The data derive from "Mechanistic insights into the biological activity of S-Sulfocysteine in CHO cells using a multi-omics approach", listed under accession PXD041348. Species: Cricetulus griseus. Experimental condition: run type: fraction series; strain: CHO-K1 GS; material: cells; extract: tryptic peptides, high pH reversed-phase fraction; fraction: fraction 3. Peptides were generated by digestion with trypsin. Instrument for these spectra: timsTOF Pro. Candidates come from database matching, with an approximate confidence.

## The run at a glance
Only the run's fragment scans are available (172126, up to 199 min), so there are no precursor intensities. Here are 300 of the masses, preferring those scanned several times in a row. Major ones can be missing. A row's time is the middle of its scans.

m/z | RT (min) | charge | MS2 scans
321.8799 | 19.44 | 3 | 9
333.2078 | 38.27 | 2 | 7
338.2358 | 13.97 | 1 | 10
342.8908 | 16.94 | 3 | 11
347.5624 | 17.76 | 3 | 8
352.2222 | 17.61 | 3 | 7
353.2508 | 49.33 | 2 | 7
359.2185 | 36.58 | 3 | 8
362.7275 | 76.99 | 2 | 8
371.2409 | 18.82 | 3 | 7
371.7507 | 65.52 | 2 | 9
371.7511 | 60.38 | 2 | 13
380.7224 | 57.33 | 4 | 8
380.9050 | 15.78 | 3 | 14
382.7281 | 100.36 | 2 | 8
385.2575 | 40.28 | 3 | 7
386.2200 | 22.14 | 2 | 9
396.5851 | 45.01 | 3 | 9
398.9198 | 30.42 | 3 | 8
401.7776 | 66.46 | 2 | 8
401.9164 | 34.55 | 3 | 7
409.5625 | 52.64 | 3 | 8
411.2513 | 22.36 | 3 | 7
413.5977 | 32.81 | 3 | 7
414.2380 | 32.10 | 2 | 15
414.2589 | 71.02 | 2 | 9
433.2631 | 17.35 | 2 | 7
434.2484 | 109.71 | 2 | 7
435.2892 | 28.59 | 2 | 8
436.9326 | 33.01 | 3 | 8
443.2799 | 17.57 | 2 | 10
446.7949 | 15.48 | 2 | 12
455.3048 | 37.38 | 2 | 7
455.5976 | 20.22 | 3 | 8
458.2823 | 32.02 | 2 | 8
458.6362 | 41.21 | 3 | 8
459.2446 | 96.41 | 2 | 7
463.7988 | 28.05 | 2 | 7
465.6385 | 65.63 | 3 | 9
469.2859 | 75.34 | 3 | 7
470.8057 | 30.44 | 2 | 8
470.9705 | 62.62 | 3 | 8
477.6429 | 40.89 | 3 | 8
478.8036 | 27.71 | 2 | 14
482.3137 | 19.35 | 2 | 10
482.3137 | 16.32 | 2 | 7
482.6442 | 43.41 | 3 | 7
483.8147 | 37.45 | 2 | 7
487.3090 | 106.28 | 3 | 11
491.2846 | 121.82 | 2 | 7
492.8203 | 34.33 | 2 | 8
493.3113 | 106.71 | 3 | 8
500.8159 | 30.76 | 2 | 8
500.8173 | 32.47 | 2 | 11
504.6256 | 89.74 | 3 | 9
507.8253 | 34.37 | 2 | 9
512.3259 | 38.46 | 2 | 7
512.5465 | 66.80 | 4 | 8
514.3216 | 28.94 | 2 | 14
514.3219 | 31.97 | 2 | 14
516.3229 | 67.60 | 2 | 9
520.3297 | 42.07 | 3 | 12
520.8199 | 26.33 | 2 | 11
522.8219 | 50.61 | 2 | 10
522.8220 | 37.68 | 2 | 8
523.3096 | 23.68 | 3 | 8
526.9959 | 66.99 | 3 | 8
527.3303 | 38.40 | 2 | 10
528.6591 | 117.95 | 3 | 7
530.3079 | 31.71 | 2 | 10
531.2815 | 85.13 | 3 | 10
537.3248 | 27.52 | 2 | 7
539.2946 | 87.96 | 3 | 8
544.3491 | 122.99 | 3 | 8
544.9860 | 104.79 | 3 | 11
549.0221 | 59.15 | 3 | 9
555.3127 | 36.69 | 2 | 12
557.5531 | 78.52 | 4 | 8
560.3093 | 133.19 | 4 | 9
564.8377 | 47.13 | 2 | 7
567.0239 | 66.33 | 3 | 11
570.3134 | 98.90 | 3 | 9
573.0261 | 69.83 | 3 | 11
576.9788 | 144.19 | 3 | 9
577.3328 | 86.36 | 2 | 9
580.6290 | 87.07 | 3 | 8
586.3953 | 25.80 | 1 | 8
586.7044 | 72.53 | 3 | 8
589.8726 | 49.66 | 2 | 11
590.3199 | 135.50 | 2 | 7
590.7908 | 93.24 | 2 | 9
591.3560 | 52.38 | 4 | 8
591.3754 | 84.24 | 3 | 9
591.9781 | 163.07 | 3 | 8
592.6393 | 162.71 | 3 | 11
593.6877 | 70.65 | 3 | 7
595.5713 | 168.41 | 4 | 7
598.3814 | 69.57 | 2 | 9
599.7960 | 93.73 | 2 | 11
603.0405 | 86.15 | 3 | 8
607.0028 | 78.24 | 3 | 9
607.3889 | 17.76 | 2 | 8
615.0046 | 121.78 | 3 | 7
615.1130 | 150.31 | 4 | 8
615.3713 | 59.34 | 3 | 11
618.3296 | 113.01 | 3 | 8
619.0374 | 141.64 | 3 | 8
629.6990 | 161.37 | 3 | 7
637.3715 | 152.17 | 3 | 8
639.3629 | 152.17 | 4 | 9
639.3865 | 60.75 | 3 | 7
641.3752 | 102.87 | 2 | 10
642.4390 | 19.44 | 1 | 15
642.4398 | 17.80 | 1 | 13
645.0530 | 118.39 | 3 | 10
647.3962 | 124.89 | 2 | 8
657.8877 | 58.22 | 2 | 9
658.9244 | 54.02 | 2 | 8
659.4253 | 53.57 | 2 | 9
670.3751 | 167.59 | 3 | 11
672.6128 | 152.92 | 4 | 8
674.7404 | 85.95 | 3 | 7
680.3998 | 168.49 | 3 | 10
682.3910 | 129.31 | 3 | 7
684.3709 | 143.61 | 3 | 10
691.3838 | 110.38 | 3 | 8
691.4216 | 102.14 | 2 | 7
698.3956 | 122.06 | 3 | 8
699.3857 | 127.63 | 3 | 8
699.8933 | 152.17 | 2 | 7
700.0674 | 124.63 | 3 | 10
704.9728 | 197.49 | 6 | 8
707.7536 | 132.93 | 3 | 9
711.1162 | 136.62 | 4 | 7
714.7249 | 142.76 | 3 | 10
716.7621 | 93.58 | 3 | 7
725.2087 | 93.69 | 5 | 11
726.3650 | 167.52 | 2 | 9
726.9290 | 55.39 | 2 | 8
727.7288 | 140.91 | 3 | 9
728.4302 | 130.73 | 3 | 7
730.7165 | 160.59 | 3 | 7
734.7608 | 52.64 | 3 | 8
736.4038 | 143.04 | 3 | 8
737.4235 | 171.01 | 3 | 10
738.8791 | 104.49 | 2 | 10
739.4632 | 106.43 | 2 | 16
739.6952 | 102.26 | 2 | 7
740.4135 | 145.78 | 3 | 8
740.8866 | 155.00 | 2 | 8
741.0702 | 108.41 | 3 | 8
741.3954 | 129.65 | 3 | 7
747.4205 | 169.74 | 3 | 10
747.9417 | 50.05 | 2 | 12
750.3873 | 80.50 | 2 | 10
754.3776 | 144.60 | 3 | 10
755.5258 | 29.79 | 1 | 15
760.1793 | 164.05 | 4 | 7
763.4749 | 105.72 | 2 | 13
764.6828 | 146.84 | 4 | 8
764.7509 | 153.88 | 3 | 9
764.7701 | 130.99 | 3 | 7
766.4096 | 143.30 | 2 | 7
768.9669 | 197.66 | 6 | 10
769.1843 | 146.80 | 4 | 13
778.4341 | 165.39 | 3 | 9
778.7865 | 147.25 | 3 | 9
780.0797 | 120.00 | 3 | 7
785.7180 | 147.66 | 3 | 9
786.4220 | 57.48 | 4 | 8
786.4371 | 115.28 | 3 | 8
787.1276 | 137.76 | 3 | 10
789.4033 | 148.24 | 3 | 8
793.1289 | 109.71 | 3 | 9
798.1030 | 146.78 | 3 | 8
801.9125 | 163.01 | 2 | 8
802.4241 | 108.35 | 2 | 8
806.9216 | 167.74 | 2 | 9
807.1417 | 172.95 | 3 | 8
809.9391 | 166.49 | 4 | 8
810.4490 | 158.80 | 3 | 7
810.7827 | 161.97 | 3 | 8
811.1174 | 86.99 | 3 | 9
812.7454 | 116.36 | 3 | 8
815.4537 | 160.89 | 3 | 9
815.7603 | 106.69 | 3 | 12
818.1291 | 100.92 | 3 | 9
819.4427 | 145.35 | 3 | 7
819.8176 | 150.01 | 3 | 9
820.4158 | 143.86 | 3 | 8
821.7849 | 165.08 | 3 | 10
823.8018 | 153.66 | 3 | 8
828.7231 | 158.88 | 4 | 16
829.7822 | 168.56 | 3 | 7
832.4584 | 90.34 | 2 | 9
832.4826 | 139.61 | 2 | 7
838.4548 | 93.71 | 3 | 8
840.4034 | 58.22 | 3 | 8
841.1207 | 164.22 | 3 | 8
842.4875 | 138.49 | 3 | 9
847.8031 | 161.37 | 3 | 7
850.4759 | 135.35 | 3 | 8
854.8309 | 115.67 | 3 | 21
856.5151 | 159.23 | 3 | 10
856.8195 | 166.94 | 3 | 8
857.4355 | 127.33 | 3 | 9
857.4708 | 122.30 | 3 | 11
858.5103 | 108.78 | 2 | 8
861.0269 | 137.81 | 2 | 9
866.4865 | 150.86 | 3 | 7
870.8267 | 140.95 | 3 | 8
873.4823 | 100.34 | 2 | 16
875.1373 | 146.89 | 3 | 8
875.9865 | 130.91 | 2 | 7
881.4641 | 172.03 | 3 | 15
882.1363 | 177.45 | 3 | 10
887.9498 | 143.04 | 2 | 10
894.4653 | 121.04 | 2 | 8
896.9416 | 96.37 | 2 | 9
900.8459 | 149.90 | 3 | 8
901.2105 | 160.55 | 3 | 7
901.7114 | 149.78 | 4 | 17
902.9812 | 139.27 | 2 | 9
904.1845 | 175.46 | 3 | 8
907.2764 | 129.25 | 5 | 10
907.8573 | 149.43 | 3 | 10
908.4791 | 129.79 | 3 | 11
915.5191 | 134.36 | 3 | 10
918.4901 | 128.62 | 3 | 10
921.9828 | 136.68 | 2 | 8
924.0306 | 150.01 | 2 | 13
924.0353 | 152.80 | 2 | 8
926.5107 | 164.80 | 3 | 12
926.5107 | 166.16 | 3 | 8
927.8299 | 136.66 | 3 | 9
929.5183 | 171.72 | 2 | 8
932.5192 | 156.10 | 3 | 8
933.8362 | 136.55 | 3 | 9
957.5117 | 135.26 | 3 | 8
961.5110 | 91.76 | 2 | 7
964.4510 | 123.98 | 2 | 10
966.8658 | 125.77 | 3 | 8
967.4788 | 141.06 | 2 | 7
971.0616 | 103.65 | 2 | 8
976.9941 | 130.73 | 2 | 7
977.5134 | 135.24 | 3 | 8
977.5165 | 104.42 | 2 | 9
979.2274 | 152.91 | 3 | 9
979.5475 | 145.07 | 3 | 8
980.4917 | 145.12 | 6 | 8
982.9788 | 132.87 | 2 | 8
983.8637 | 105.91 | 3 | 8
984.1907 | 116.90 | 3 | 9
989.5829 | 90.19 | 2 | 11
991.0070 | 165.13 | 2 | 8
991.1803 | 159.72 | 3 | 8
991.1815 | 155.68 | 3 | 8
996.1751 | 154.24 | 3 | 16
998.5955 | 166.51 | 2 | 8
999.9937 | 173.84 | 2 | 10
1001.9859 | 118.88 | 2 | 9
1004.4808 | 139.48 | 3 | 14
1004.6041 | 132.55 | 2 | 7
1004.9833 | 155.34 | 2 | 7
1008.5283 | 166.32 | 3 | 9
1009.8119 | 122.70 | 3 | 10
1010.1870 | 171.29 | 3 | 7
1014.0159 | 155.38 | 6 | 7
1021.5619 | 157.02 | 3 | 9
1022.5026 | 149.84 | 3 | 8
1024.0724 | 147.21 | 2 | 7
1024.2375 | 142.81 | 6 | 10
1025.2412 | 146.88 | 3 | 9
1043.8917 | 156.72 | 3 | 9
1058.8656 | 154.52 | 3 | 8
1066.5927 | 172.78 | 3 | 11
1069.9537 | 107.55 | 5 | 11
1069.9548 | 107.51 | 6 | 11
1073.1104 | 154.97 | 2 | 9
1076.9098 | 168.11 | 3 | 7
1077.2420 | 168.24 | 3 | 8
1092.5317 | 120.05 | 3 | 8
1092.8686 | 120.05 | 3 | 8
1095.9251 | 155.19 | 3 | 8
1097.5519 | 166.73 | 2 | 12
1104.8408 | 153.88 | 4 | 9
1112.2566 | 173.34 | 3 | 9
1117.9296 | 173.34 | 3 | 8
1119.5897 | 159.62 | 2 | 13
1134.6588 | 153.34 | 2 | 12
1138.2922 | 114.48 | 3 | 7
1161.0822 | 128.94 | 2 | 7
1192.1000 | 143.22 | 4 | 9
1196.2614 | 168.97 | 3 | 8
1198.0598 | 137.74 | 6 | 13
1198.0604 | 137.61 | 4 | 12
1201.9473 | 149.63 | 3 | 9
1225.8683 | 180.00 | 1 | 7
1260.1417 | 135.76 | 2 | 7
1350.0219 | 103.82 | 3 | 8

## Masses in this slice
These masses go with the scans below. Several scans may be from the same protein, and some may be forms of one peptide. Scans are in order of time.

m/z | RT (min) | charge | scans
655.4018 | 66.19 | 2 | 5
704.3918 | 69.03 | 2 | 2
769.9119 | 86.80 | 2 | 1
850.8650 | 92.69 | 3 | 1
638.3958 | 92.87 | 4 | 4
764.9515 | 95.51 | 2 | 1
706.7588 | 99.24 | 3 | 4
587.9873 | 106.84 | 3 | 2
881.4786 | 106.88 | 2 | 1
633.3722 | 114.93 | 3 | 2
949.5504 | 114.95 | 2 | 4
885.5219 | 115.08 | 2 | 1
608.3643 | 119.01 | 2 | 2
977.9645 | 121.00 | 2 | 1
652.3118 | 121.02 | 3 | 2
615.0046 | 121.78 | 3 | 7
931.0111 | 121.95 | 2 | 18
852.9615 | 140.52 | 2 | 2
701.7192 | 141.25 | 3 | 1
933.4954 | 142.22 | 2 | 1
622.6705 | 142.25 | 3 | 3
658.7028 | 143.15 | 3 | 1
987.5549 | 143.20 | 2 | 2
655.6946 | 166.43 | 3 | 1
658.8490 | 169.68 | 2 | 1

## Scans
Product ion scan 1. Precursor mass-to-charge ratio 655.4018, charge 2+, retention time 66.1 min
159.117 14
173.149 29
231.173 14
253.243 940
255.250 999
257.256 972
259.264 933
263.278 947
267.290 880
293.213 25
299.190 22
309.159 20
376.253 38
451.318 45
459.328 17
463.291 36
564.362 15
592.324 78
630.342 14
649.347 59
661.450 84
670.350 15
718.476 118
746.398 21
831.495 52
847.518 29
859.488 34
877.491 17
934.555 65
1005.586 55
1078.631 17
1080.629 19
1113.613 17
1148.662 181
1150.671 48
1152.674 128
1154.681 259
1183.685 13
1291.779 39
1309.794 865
Sequences that fit:
1) [TMTpro]-ASEGPLK[TMTpro]	90%
Source protein: Glyceraldehyde-3-phosphate dehydrogenase (GAPDH, P17244)
Interpreted peaks:
* 376.25 = b1
* 451.32 = y1
* 592.32 = b3
* 649.35 = b4
* 661.45 = y3
* 718.48 = y4
* 746.40 = b5
* 847.52 = y5
* 859.49 = b6
* 934.56 = y6
* 1309.79 = parent

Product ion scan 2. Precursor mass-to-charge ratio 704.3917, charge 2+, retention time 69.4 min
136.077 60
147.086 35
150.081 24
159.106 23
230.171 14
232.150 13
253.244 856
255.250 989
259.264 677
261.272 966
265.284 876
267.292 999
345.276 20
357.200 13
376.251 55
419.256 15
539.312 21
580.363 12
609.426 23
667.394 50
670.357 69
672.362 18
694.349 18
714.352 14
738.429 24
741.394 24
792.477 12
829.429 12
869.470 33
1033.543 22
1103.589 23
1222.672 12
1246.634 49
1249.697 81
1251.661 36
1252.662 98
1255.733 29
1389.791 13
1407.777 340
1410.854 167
Sequences that fit:
1) [TMTpro]-AYMASK[TMTpro]E	90%
Source protein: Glyceraldehyde-3-phosphate dehydrogenase (GAPDH, P17244)
Interpreted peaks:
* 136.08 = immonium Y
* 376.25 = b1
* 539.31 = b2
* 580.36 = y2
* 667.39 = y3
* 670.36 = b3
* 738.43 = y4
* 741.39 = b4
* 869.47 = y5
* 1407.78 = parent

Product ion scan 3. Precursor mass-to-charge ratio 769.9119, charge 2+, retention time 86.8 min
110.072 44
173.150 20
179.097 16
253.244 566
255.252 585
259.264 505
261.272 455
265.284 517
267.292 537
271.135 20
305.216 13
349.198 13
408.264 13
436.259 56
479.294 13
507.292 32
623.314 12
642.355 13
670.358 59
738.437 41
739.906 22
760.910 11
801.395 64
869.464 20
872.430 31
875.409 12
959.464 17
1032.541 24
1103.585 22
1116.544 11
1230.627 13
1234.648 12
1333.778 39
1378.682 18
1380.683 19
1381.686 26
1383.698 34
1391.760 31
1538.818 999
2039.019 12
Relative to scan 2, the neutral mass is about 131.04 Da heavier. The peaks in common include that scan's y4 and y5. Moved by the same mass: scan 2's b1 to 507.29 (b2 here), b2 to 670.36 (b3 here), b3 to 801.40 (b4 here), b4 to 872.43 (b5 here).
Sequences that fit:
1) [TMTpro]-MAYMASK[TMTpro]E	90%
Source protein: Glyceraldehyde-3-phosphate dehydrogenase (GAPDH, P17244)
Interpreted peaks:
* 305.22 = tag ion
* 408.26 = a1
* 436.26 = b1
* 479.29 = a2
* 507.29 = b2
* 642.36 = a3
* 670.36 = b3
* 738.44 = y4
* 760.91 = parent-H2O^2
* 801.40 = b4
* 869.46 = y5
* 872.43 = b5
* 959.46 = b6
* 1032.54 = y6
* 1103.59 = y7
* 1391.76 = b7
* 1538.82 = parent

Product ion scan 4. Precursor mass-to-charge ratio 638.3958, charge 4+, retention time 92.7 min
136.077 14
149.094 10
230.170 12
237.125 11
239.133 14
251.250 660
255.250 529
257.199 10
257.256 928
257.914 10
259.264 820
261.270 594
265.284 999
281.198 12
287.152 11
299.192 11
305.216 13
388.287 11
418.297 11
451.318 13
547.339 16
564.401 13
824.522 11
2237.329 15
Sequences that fit:
1) [TMTpro]-LEK[TMTpro]PAK[TMTpro]YEDIK[TMTpro]	90%
Source protein: Glyceraldehyde-3-phosphate dehydrogenase (GAPDH, P17244)
Interpreted peaks:
* 136.08 = immonium Y
* 305.22 = tag ion
* 418.30 = b1
* 451.32 = y1
* 547.34 = b2
* 564.40 = y2

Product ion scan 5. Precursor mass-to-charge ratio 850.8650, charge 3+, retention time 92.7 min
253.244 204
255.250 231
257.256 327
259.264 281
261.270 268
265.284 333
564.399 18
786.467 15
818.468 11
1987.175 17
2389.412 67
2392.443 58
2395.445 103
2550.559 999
Sequences that fit:
1) [TMTpro]-LEK[TMTpro]PAK[TMTpro]YEDIK[TMTpro]	60%
Source protein: Glyceraldehyde-3-phosphate dehydrogenase (GAPDH, P17244), if the peptide is right
Interpreted peaks:
* 564.40 = y2
* 786.47 = y8^2
* 1987.18 = b9
* 2550.56 = parent

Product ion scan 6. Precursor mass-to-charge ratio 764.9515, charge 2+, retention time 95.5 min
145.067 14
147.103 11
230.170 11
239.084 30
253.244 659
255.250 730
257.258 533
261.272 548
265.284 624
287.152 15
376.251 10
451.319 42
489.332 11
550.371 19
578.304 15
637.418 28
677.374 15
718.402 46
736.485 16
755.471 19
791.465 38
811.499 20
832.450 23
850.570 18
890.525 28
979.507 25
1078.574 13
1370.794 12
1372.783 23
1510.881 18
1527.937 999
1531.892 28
Sequences that fit:
1) [TMTpro]-ALNDNFVK[TMTpro]	80%
Source protein: Glyceraldehyde-3-phosphate dehydrogenase (GAPDH, P17244), if the peptide is right
Interpreted peaks:
* 376.25 = b1
* 451.32 = y1
* 489.33 = b2
* 718.40 = b4
* 811.50 = y4
* 832.45 = b5
* 979.51 = b6
* 1078.57 = b7

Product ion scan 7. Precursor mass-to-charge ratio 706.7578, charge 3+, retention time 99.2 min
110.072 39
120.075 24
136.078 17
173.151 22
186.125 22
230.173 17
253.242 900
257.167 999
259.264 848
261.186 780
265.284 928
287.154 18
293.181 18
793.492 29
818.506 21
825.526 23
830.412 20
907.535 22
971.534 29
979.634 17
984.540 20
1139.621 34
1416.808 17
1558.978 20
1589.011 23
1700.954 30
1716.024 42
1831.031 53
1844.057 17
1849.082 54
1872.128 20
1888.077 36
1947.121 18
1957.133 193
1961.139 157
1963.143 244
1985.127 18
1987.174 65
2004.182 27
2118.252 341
Sequences that fit:
1) [TMTpro]-LEK[TMTpro]PAK[TMTpro]YEDI	75%
Source protein: Glyceraldehyde-3-phosphate dehydrogenase (GAPDH, P17244), if the peptide is right
Interpreted peaks:
* 136.08 = immonium Y
* 971.53 = y5
* 979.63 = b3
* 1139.62 = y7
* 1700.95 = y9
* 1872.13 = b8
* 1987.17 = b9
* 2118.25 = parent

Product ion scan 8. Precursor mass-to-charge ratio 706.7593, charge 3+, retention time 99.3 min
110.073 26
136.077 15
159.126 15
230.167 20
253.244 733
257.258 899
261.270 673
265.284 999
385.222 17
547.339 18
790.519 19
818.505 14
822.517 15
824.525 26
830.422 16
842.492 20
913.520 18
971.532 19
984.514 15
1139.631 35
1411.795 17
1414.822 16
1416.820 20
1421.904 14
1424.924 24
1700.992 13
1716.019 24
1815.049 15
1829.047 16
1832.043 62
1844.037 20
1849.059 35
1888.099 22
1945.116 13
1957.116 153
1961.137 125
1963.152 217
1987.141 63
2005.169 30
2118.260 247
Sequences that fit:
1) [TMTpro]-LEK[TMTpro]PAK[TMTpro]YEDI	90%
Source protein: Glyceraldehyde-3-phosphate dehydrogenase (GAPDH, P17244)
Interpreted peaks:
* 136.08 = immonium Y
* 547.34 = b2
* 790.52 = b6^2
* 842.49 = y9-NH3^2
* 971.53 = y5
* 1139.63 = y7
* 1700.99 = y9
* 1987.14 = b9
* 2118.26 = parent

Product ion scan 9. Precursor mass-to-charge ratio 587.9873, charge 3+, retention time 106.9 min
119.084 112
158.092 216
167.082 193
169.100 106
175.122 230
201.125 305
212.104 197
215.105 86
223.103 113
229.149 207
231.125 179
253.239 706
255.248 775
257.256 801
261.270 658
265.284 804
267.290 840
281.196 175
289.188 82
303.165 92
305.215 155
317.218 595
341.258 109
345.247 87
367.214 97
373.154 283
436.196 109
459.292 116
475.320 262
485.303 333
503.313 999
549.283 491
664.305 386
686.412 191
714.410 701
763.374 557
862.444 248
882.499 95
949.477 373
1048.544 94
Sequences that fit:
1) [TMTpro]-PTPNVSVVDLTC[Carbamidomethyl]R	99%
Source protein: Glyceraldehyde-3-phosphate dehydrogenase (GAPDH, P17244)
Interpreted peaks:
* 158.09 = y1-NH3
* 175.12 = y1
* 305.22 = tag ion
* 436.20 = y3
* 475.32 = a2
* 485.30 = b2-H2O
* 503.31 = b2
* 549.28 = y4
* 664.31 = y5
* 686.41 = a4
* 714.41 = b4
* 763.37 = y6
* 862.44 = y7
* 882.50 = b6-H2O
* 949.48 = y8
* 1048.54 = y9

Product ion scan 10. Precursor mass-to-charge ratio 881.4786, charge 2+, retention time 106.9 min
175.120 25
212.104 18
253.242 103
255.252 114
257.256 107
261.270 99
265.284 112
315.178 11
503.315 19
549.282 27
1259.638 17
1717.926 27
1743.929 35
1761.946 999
The same neutral mass as scan 9, in a different charge state and at about the same time. The peaks in common include that scan's b2, y1 and y4.
Sequences that fit:
1) [TMTpro]-PTPNVSVVDLTC[Carbamidomethyl]R	90%
Source protein: Glyceraldehyde-3-phosphate dehydrogenase (GAPDH, P17244)
Interpreted peaks:
* 175.12 = y1
* 503.32 = b2
* 549.28 = y4
* 1259.64 = y11
* 1761.95 = parent

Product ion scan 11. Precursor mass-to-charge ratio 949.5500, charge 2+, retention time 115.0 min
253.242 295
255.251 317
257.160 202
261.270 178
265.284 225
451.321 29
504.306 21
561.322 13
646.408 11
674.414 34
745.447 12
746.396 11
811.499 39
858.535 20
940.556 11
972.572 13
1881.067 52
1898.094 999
Sequences that fit:
1) [TMTpro]-AGAGIALNDNFVK[TMTpro]	90%
Source protein: Glyceraldehyde-3-phosphate dehydrogenase (GAPDH, P17244)
Interpreted peaks:
* 451.32 = y1
* 504.31 = b3
* 561.32 = b4
* 674.41 = b5
* 745.45 = b6
* 811.50 = y4
* 858.54 = b7
* 940.56 = parent-H2O^2
* 972.57 = b8
* 1898.09 = parent

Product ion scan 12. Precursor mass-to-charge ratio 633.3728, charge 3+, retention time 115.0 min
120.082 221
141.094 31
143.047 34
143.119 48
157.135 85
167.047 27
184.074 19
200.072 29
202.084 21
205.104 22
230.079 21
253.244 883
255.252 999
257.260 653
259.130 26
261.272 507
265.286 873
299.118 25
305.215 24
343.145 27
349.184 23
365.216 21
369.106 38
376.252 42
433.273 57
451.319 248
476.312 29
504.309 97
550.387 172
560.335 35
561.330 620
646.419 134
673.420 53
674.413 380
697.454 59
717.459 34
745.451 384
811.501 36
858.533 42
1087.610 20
Same neutral mass as scan 11, in a different charge state and at about the same time. Recurring here: that scan's b3, b4, b5, b6, b7, y1 and y4.
Sequences that fit:
1) [TMTpro]-AGAGIALNDNFVK[TMTpro]	99%
Source protein: Glyceraldehyde-3-phosphate dehydrogenase (GAPDH, P17244)
Interpreted peaks:
* 120.08 = immonium F
* 305.22 = tag ion
* 376.25 = b1
* 433.27 = b2
* 451.32 = y1
* 476.31 = a3
* 504.31 = b3
* 550.39 = y2
* 561.33 = b4
* 646.42 = a5
* 674.41 = b5
* 697.45 = y3
* 717.46 = a6
* 745.45 = b6
* 811.50 = y4
* 858.53 = b7
* 1087.61 = b9

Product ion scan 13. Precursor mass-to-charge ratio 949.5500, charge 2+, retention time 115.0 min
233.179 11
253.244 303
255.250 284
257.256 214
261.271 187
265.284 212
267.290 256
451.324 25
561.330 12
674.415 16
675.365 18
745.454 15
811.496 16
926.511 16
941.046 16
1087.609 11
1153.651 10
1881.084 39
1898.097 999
The same precursor as scan 11 and at about the same time. Recurring here: that scan's b4, b5, b6, y1 and y4.
Sequences that fit:
1) [TMTpro]-AGAGIALNDNFVK[TMTpro]	90%
Source protein: Glyceraldehyde-3-phosphate dehydrogenase (GAPDH, P17244)
Interpreted peaks:
* 451.32 = y1
* 561.33 = b4
* 674.42 = b5
* 745.45 = b6
* 811.50 = y4
* 926.51 = y5
* 941.05 = parent-NH3^2
* 1087.61 = b9
* 1153.65 = y7
* 1898.10 = parent

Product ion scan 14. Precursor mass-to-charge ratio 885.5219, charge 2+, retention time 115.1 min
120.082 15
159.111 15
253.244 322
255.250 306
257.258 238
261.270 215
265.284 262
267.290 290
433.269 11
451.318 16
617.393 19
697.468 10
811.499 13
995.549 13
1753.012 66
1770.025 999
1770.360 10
Against scan 11, this peptide measures about 128.06 Da lighter. The peaks in common include scan 11's y1 and y4. Shifted by that mass: scan 11's b4 to 433.27 (b2 here), b6 to 617.39 (b4 here).
Sequences that fit:
1) [TMTpro]-AGIALNDNFVK[TMTpro]	90%
Source protein: Glyceraldehyde-3-phosphate dehydrogenase (GAPDH, P17244)
Interpreted peaks:
* 120.08 = immonium F
* 433.27 = b2
* 451.32 = y1
* 617.39 = b4
* 811.50 = y4

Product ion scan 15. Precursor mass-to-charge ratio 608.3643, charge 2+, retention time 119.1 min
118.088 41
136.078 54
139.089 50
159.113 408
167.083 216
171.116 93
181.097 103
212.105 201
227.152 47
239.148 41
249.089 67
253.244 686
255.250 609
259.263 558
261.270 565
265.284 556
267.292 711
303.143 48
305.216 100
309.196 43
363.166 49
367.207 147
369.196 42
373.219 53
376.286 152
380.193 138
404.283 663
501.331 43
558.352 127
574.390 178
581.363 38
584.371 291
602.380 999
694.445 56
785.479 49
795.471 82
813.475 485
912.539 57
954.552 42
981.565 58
Sequences that fit:
1) [TMTpro]-VPTPNVSVV	99%
Source protein: Glyceraldehyde-3-phosphate dehydrogenase (GAPDH, P17244)
Interpreted peaks:
* 118.09 = y1
* 376.29 = a1
* 404.28 = b1
* 501.33 = b2
* 574.39 = a3
* 584.37 = b3-H2O
* 602.38 = b3
* 785.48 = a5
* 795.47 = b5-H2O
* 813.48 = b5
* 912.54 = b6
* 981.57 = b7-H2O

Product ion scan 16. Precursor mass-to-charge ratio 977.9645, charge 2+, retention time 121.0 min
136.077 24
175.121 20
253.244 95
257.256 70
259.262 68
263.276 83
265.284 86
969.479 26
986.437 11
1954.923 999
Sequences that fit:
1) [TMTpro]-ISWYDNEFGYSNR	60%
Source protein: Glyceraldehyde-3-phosphate dehydrogenase (GAPDH, P17244), if the peptide is right
Interpreted peaks:
* 136.08 = immonium Y
* 175.12 = y1
* 986.44 = y8
* 1954.92 = parent

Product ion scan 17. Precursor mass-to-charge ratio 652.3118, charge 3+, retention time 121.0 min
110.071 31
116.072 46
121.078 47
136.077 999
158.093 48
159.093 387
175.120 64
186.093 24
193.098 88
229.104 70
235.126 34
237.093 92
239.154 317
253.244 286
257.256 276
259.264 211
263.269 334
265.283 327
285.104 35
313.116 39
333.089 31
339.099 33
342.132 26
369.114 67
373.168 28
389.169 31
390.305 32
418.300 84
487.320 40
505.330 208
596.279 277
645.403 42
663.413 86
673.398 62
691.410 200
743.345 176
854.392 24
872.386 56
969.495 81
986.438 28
Sequences that fit:
1) [TMTpro]-ISWYDNEFGYSNR	99%
Source protein: Glyceraldehyde-3-phosphate dehydrogenase (GAPDH, P17244)
Interpreted peaks:
* 136.08 = immonium Y
* 158.09 = y1-NH3
* 159.09 = immonium W
* 175.12 = y1
* 390.31 = a1
* 418.30 = b1
* 487.32 = b2-H2O
* 505.33 = b2
* 596.28 = y5
* 663.41 = a3
* 673.40 = b3-H2O
* 691.41 = b3
* 743.35 = y6
* 854.39 = y7-H2O
* 872.39 = y7
* 969.50 = b5
* 986.44 = y8

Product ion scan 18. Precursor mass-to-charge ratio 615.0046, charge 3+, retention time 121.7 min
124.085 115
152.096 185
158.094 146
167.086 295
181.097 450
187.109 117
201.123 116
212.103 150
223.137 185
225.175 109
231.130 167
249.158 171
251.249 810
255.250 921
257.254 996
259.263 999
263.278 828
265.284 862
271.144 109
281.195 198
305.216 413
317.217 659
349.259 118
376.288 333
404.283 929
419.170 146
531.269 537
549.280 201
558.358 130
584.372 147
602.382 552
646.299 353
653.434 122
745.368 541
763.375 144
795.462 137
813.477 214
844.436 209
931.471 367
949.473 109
Sequences that fit: no confident match

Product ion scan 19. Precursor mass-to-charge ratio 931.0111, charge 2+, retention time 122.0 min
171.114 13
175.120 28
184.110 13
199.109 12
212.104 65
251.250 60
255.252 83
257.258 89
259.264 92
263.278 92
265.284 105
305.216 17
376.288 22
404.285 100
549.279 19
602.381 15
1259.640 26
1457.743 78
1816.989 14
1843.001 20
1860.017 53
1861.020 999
Relative to scan 10, this peptide measures about 99.07 Da heavier. Shared peaks include that scan's y1, y4 and y11. Moved by the same mass: scan 10's b2 to 602.38 (b3 here).
Sequences that fit:
1) [TMTpro]-VPTPNVSVVDLTC[Carbamidomethyl]R	90%
Source protein: Glyceraldehyde-3-phosphate dehydrogenase (GAPDH, P17244)
Interpreted peaks:
* 175.12 = y1
* 305.22 = tag ion
* 376.29 = a1
* 404.29 = b1
* 549.28 = y4
* 602.38 = b3
* 1259.64 = y11
* 1457.74 = y13
* 1861.02 = parent

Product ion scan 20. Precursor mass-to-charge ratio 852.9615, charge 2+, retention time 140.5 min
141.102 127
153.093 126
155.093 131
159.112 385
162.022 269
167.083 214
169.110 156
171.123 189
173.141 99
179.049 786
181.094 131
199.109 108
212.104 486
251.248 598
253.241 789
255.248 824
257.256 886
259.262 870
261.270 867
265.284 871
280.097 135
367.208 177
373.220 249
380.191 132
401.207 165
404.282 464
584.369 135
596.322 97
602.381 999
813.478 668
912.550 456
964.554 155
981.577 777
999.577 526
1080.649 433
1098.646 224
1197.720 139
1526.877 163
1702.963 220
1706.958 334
Compared with scan 15, the neutral mass is about 489.19 Da heavier. Recurring here: that scan's b1, b3, b5 and b6.
Sequences that fit:
1) [TMTpro]-VPTPNVSVVDLTC[Carbamidomethyl]	99%
Source protein: Glyceraldehyde-3-phosphate dehydrogenase (GAPDH, P17244)
Interpreted peaks:
* 179.05 = y1
* 280.10 = y2
* 404.28 = b1
* 584.37 = b3-H2O
* 602.38 = b3
* 813.48 = b5
* 912.55 = b6
* 981.58 = b7-H2O
* 999.58 = b7
* 1080.65 = b8-H2O
* 1098.65 = b8
* 1197.72 = b9
* 1526.88 = b12

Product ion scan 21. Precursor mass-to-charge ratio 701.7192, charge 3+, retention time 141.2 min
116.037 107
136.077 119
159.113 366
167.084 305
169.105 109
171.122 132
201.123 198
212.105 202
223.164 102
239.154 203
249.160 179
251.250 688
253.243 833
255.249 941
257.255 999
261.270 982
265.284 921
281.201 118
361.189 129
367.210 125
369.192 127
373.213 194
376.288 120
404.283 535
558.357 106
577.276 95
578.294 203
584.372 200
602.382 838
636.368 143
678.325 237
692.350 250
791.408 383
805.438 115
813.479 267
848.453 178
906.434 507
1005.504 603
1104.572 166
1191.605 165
Relative to scan 19, this peptide measures about 242.13 Da heavier. Shared peaks include that scan's b1 and b3. Shifted by that mass: scan 19's y4 to 791.41 (y6 here).
Sequences that fit:
1) [TMTpro]-VPTPNVSVVDLTC[Carbamidomethyl]RLE	99%
Source protein: Glyceraldehyde-3-phosphate dehydrogenase (GAPDH, P17244)
Interpreted peaks:
* 376.29 = a1
* 404.28 = b1
* 577.28 = y4
* 584.37 = b3-H2O
* 602.38 = b3
* 678.33 = y5
* 791.41 = y6
* 813.48 = b5
* 906.43 = y7
* 1005.50 = y8
* 1104.57 = y9
* 1191.61 = y10

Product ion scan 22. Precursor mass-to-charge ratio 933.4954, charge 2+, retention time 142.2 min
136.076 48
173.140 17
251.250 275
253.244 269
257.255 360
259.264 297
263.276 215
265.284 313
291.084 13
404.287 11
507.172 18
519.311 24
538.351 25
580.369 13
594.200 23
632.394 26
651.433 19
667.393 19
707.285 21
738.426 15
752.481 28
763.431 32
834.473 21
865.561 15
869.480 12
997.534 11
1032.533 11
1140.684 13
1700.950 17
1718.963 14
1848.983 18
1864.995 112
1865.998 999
Compared with scan 3, this peptide measures about 327.17 Da heavier. Recurring here: that scan's y4, y5 and y6. Shifted by that mass: that scan's b1 to 763.43 (b4 here), b2 to 834.47 (b5 here), b3 to 997.53 (b6 here), b7 to 1718.96 (b10 here).
Sequences that fit:
1) [TMTpro]-VDLMAYMASK[TMTpro]E	90%
Source protein: Glyceraldehyde-3-phosphate dehydrogenase (GAPDH, P17244)
Interpreted peaks:
* 136.08 = immonium Y
* 404.29 = b1
* 519.31 = b2
* 580.37 = y2
* 632.39 = b3
* 667.39 = y3
* 738.43 = y4
* 763.43 = b4
* 834.47 = b5
* 869.48 = y5
* 997.53 = b6
* 1032.53 = y6
* 1700.95 = b10-H2O
* 1718.96 = b10
* 1866.00 = parent

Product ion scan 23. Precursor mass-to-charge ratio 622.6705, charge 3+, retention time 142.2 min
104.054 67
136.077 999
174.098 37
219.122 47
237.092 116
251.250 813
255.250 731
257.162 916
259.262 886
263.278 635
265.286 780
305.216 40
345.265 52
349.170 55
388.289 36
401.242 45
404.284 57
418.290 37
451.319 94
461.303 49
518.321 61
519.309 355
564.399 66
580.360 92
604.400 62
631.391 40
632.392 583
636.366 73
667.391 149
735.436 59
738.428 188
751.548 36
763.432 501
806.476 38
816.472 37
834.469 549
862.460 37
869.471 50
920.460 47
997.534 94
The same neutral mass as scan 22, in a different charge state and at about the same time. Shared peaks include that scan's b3, b4, b5, b6, y2, y3, y4 and y5.
Sequences that fit:
1) [TMTpro]-VDLMAYMASK[TMTpro]E	99%
Source protein: Glyceraldehyde-3-phosphate dehydrogenase (GAPDH, P17244)
Interpreted peaks:
* 104.05 = immonium M
* 136.08 = immonium Y
* 305.22 = tag ion
* 404.28 = b1
* 519.31 = b2
* 580.36 = y2
* 604.40 = a3
* 632.39 = b3
* 667.39 = y3
* 735.44 = a4
* 738.43 = y4
* 763.43 = b4
* 806.48 = a5
* 834.47 = b5
* 869.47 = y5
* 997.53 = b6

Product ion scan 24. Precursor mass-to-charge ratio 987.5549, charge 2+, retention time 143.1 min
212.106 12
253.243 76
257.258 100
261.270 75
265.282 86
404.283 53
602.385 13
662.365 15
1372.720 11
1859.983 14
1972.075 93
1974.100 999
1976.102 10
Relative to scan 19, the neutral mass is about 113.09 Da heavier. The peaks in common include that scan's b1 and b3. Shifted by that mass: that scan's y4 to 662.37 (y5 here), y11 to 1372.72 (y12 here).
Sequences that fit:
1) [TMTpro]-VPTPNVSVVDLTC[Carbamidomethyl]RL	60%
Source protein: Glyceraldehyde-3-phosphate dehydrogenase (GAPDH, P17244), if the peptide is right
Interpreted peaks:
* 404.28 = b1
* 602.39 = b3
* 662.37 = y5
* 1372.72 = y12
* 1974.10 = parent

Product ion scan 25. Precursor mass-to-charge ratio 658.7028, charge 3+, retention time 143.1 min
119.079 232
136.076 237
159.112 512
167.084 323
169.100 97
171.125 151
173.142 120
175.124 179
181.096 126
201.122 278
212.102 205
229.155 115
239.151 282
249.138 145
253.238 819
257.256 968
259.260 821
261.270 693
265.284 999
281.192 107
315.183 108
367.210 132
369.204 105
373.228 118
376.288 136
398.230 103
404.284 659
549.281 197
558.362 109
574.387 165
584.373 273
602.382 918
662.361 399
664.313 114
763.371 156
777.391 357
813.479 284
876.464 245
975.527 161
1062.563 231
Against scan 19, this peptide measures about 113.08 Da heavier. The peaks in common include that scan's b1 and b3. Shifted by that mass: that scan's y4 to 662.36 (y5 here).
Sequences that fit:
1) [TMTpro]-VPTPNVSVVDLTC[Carbamidomethyl]RL	99%
Source protein: Glyceraldehyde-3-phosphate dehydrogenase (GAPDH, P17244)
Interpreted peaks:
* 376.29 = a1
* 404.28 = b1
* 549.28 = y4
* 574.39 = a3
* 584.37 = b3-H2O
* 602.38 = b3
* 662.36 = y5
* 777.39 = y6
* 813.48 = b5
* 876.46 = y7
* 975.53 = y8
* 1062.56 = y9

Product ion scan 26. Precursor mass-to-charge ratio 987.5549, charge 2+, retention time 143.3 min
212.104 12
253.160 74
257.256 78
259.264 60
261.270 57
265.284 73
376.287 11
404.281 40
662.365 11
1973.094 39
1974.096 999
Sequences that fit:
1) [TMTpro]-VPTPNVSVVDLTC[Carbamidomethyl]RL	60%
Source protein: Glyceraldehyde-3-phosphate dehydrogenase (GAPDH, P17244), if the peptide is right
Interpreted peaks:
* 376.29 = a1
* 404.28 = b1
* 662.37 = y5
* 1974.10 = parent

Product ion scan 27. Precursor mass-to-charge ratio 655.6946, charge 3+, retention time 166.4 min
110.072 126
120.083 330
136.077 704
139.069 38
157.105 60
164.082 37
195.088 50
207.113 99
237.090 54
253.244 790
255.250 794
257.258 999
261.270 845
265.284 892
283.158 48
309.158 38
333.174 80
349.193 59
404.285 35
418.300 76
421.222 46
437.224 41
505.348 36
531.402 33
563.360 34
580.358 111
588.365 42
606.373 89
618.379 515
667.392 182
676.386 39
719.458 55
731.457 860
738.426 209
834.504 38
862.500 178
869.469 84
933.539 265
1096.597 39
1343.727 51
Against scan 23, the neutral mass is about 99.07 Da heavier. Recurring here: that scan's b1, y2, y3, y4 and y5. Shifted by that mass: that scan's b2 to 618.38 (b3 here), b3 to 731.46 (b4 here), b4 to 862.50 (b5 here), b5 to 933.54 (b6 here), b6 to 1096.60 (b7 here).
Sequences that fit:
1) [TMTpro]-VVDLMAYMASK[TMTpro]E	99%
Source protein: Glyceraldehyde-3-phosphate dehydrogenase (GAPDH, P17244)
Interpreted peaks:
* 136.08 = immonium Y
* 404.29 = b1
* 580.36 = y2
* 618.38 = b3
* 667.39 = y3
* 731.46 = b4
* 738.43 = y4
* 834.50 = a5
* 862.50 = b5
* 869.47 = y5
* 933.54 = b6
* 1096.60 = b7

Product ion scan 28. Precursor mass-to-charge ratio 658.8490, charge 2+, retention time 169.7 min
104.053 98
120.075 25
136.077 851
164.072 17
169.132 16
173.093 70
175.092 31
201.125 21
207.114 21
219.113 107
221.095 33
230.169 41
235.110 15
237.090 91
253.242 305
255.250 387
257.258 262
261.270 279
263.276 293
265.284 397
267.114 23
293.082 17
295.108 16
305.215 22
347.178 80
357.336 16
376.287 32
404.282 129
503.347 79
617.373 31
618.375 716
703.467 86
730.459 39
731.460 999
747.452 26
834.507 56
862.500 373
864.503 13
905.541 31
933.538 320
Relative to scan 27, the neutral mass is about 648.38 Da lighter. Recurring here: scan 27's b1, b3, b4, b5 and b6. Shifted by that mass: that scan's y5 to 221.10 (y2 here).
Sequences that fit:
1) [TMTpro]-VVDLMAYMA	99%
Source protein: Glyceraldehyde-3-phosphate dehydrogenase (GAPDH, P17244)
Interpreted peaks:
* 104.05 = immonium M
* 136.08 = immonium Y
* 221.10 = y2
* 267.11 = internal YM-CO
* 295.11 = internal YM
* 305.22 = tag ion
* 376.29 = a1
* 404.28 = b1
* 503.35 = b2
* 618.38 = b3
* 703.47 = a4
* 731.46 = b4
* 834.51 = a5
* 862.50 = b5
* 905.54 = a6
* 933.54 = b6

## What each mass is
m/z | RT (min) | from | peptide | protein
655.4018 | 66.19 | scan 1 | [TMTpro]-ASEGPLK[TMTpro] | GAPDH
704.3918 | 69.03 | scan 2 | [TMTpro]-AYMASK[TMTpro]E | GAPDH
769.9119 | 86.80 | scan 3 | [TMTpro]-MAYMASK[TMTpro]E | GAPDH
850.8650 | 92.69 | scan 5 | [TMTpro]-LEK[TMTpro]PAK[TMTpro]YEDIK[TMTpro] (uncertain) | GAPDH, if the peptide is right
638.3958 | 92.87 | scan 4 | [TMTpro]-LEK[TMTpro]PAK[TMTpro]YEDIK[TMTpro] | GAPDH
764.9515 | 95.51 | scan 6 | [TMTpro]-ALNDNFVK[TMTpro] (uncertain) | GAPDH, if the peptide is right
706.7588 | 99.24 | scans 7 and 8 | [TMTpro]-LEK[TMTpro]PAK[TMTpro]YEDI | GAPDH
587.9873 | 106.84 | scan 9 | [TMTpro]-PTPNVSVVDLTC[Carbamidomethyl]R | GAPDH
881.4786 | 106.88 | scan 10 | [TMTpro]-PTPNVSVVDLTC[Carbamidomethyl]R | GAPDH
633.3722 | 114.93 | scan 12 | [TMTpro]-AGAGIALNDNFVK[TMTpro] | GAPDH
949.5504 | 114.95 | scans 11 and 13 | [TMTpro]-AGAGIALNDNFVK[TMTpro] | GAPDH
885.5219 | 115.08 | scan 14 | [TMTpro]-AGIALNDNFVK[TMTpro] | GAPDH
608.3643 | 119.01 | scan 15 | [TMTpro]-VPTPNVSVV | GAPDH
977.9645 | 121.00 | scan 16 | [TMTpro]-ISWYDNEFGYSNR (uncertain) | GAPDH, if the peptide is right
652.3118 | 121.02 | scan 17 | [TMTpro]-ISWYDNEFGYSNR | GAPDH
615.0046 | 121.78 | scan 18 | unassigned | -
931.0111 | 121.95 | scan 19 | [TMTpro]-VPTPNVSVVDLTC[Carbamidomethyl]R | GAPDH
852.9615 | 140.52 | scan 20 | [TMTpro]-VPTPNVSVVDLTC[Carbamidomethyl] | GAPDH
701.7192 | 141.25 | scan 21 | [TMTpro]-VPTPNVSVVDLTC[Carbamidomethyl]RLE | GAPDH
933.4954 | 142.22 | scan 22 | [TMTpro]-VDLMAYMASK[TMTpro]E | GAPDH
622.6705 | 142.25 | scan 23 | [TMTpro]-VDLMAYMASK[TMTpro]E | GAPDH
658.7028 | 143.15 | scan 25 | [TMTpro]-VPTPNVSVVDLTC[Carbamidomethyl]RL | GAPDH
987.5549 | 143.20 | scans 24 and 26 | [TMTpro]-VPTPNVSVVDLTC[Carbamidomethyl]RL (uncertain) | GAPDH, if the peptide is right
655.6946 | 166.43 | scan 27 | [TMTpro]-VVDLMAYMASK[TMTpro]E | GAPDH
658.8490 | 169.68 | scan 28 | [TMTpro]-VVDLMAYMA | GAPDH

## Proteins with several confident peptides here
- Scans 1, 2, 3, 4, 8, 9, 10, 11, 12, 13, 14, 15, 17, 19, 20, 21, 22, 23, 25, 27 and 28: 17 peptides of Glyceraldehyde-3-phosphate dehydrogenase (GAPDH, P17244). These scans cover residues 233-257, 263-269, 295-307 and 309-333 of its 333 residues. Scans 5, 6, 7, 16, 24 and 26 may belong here too.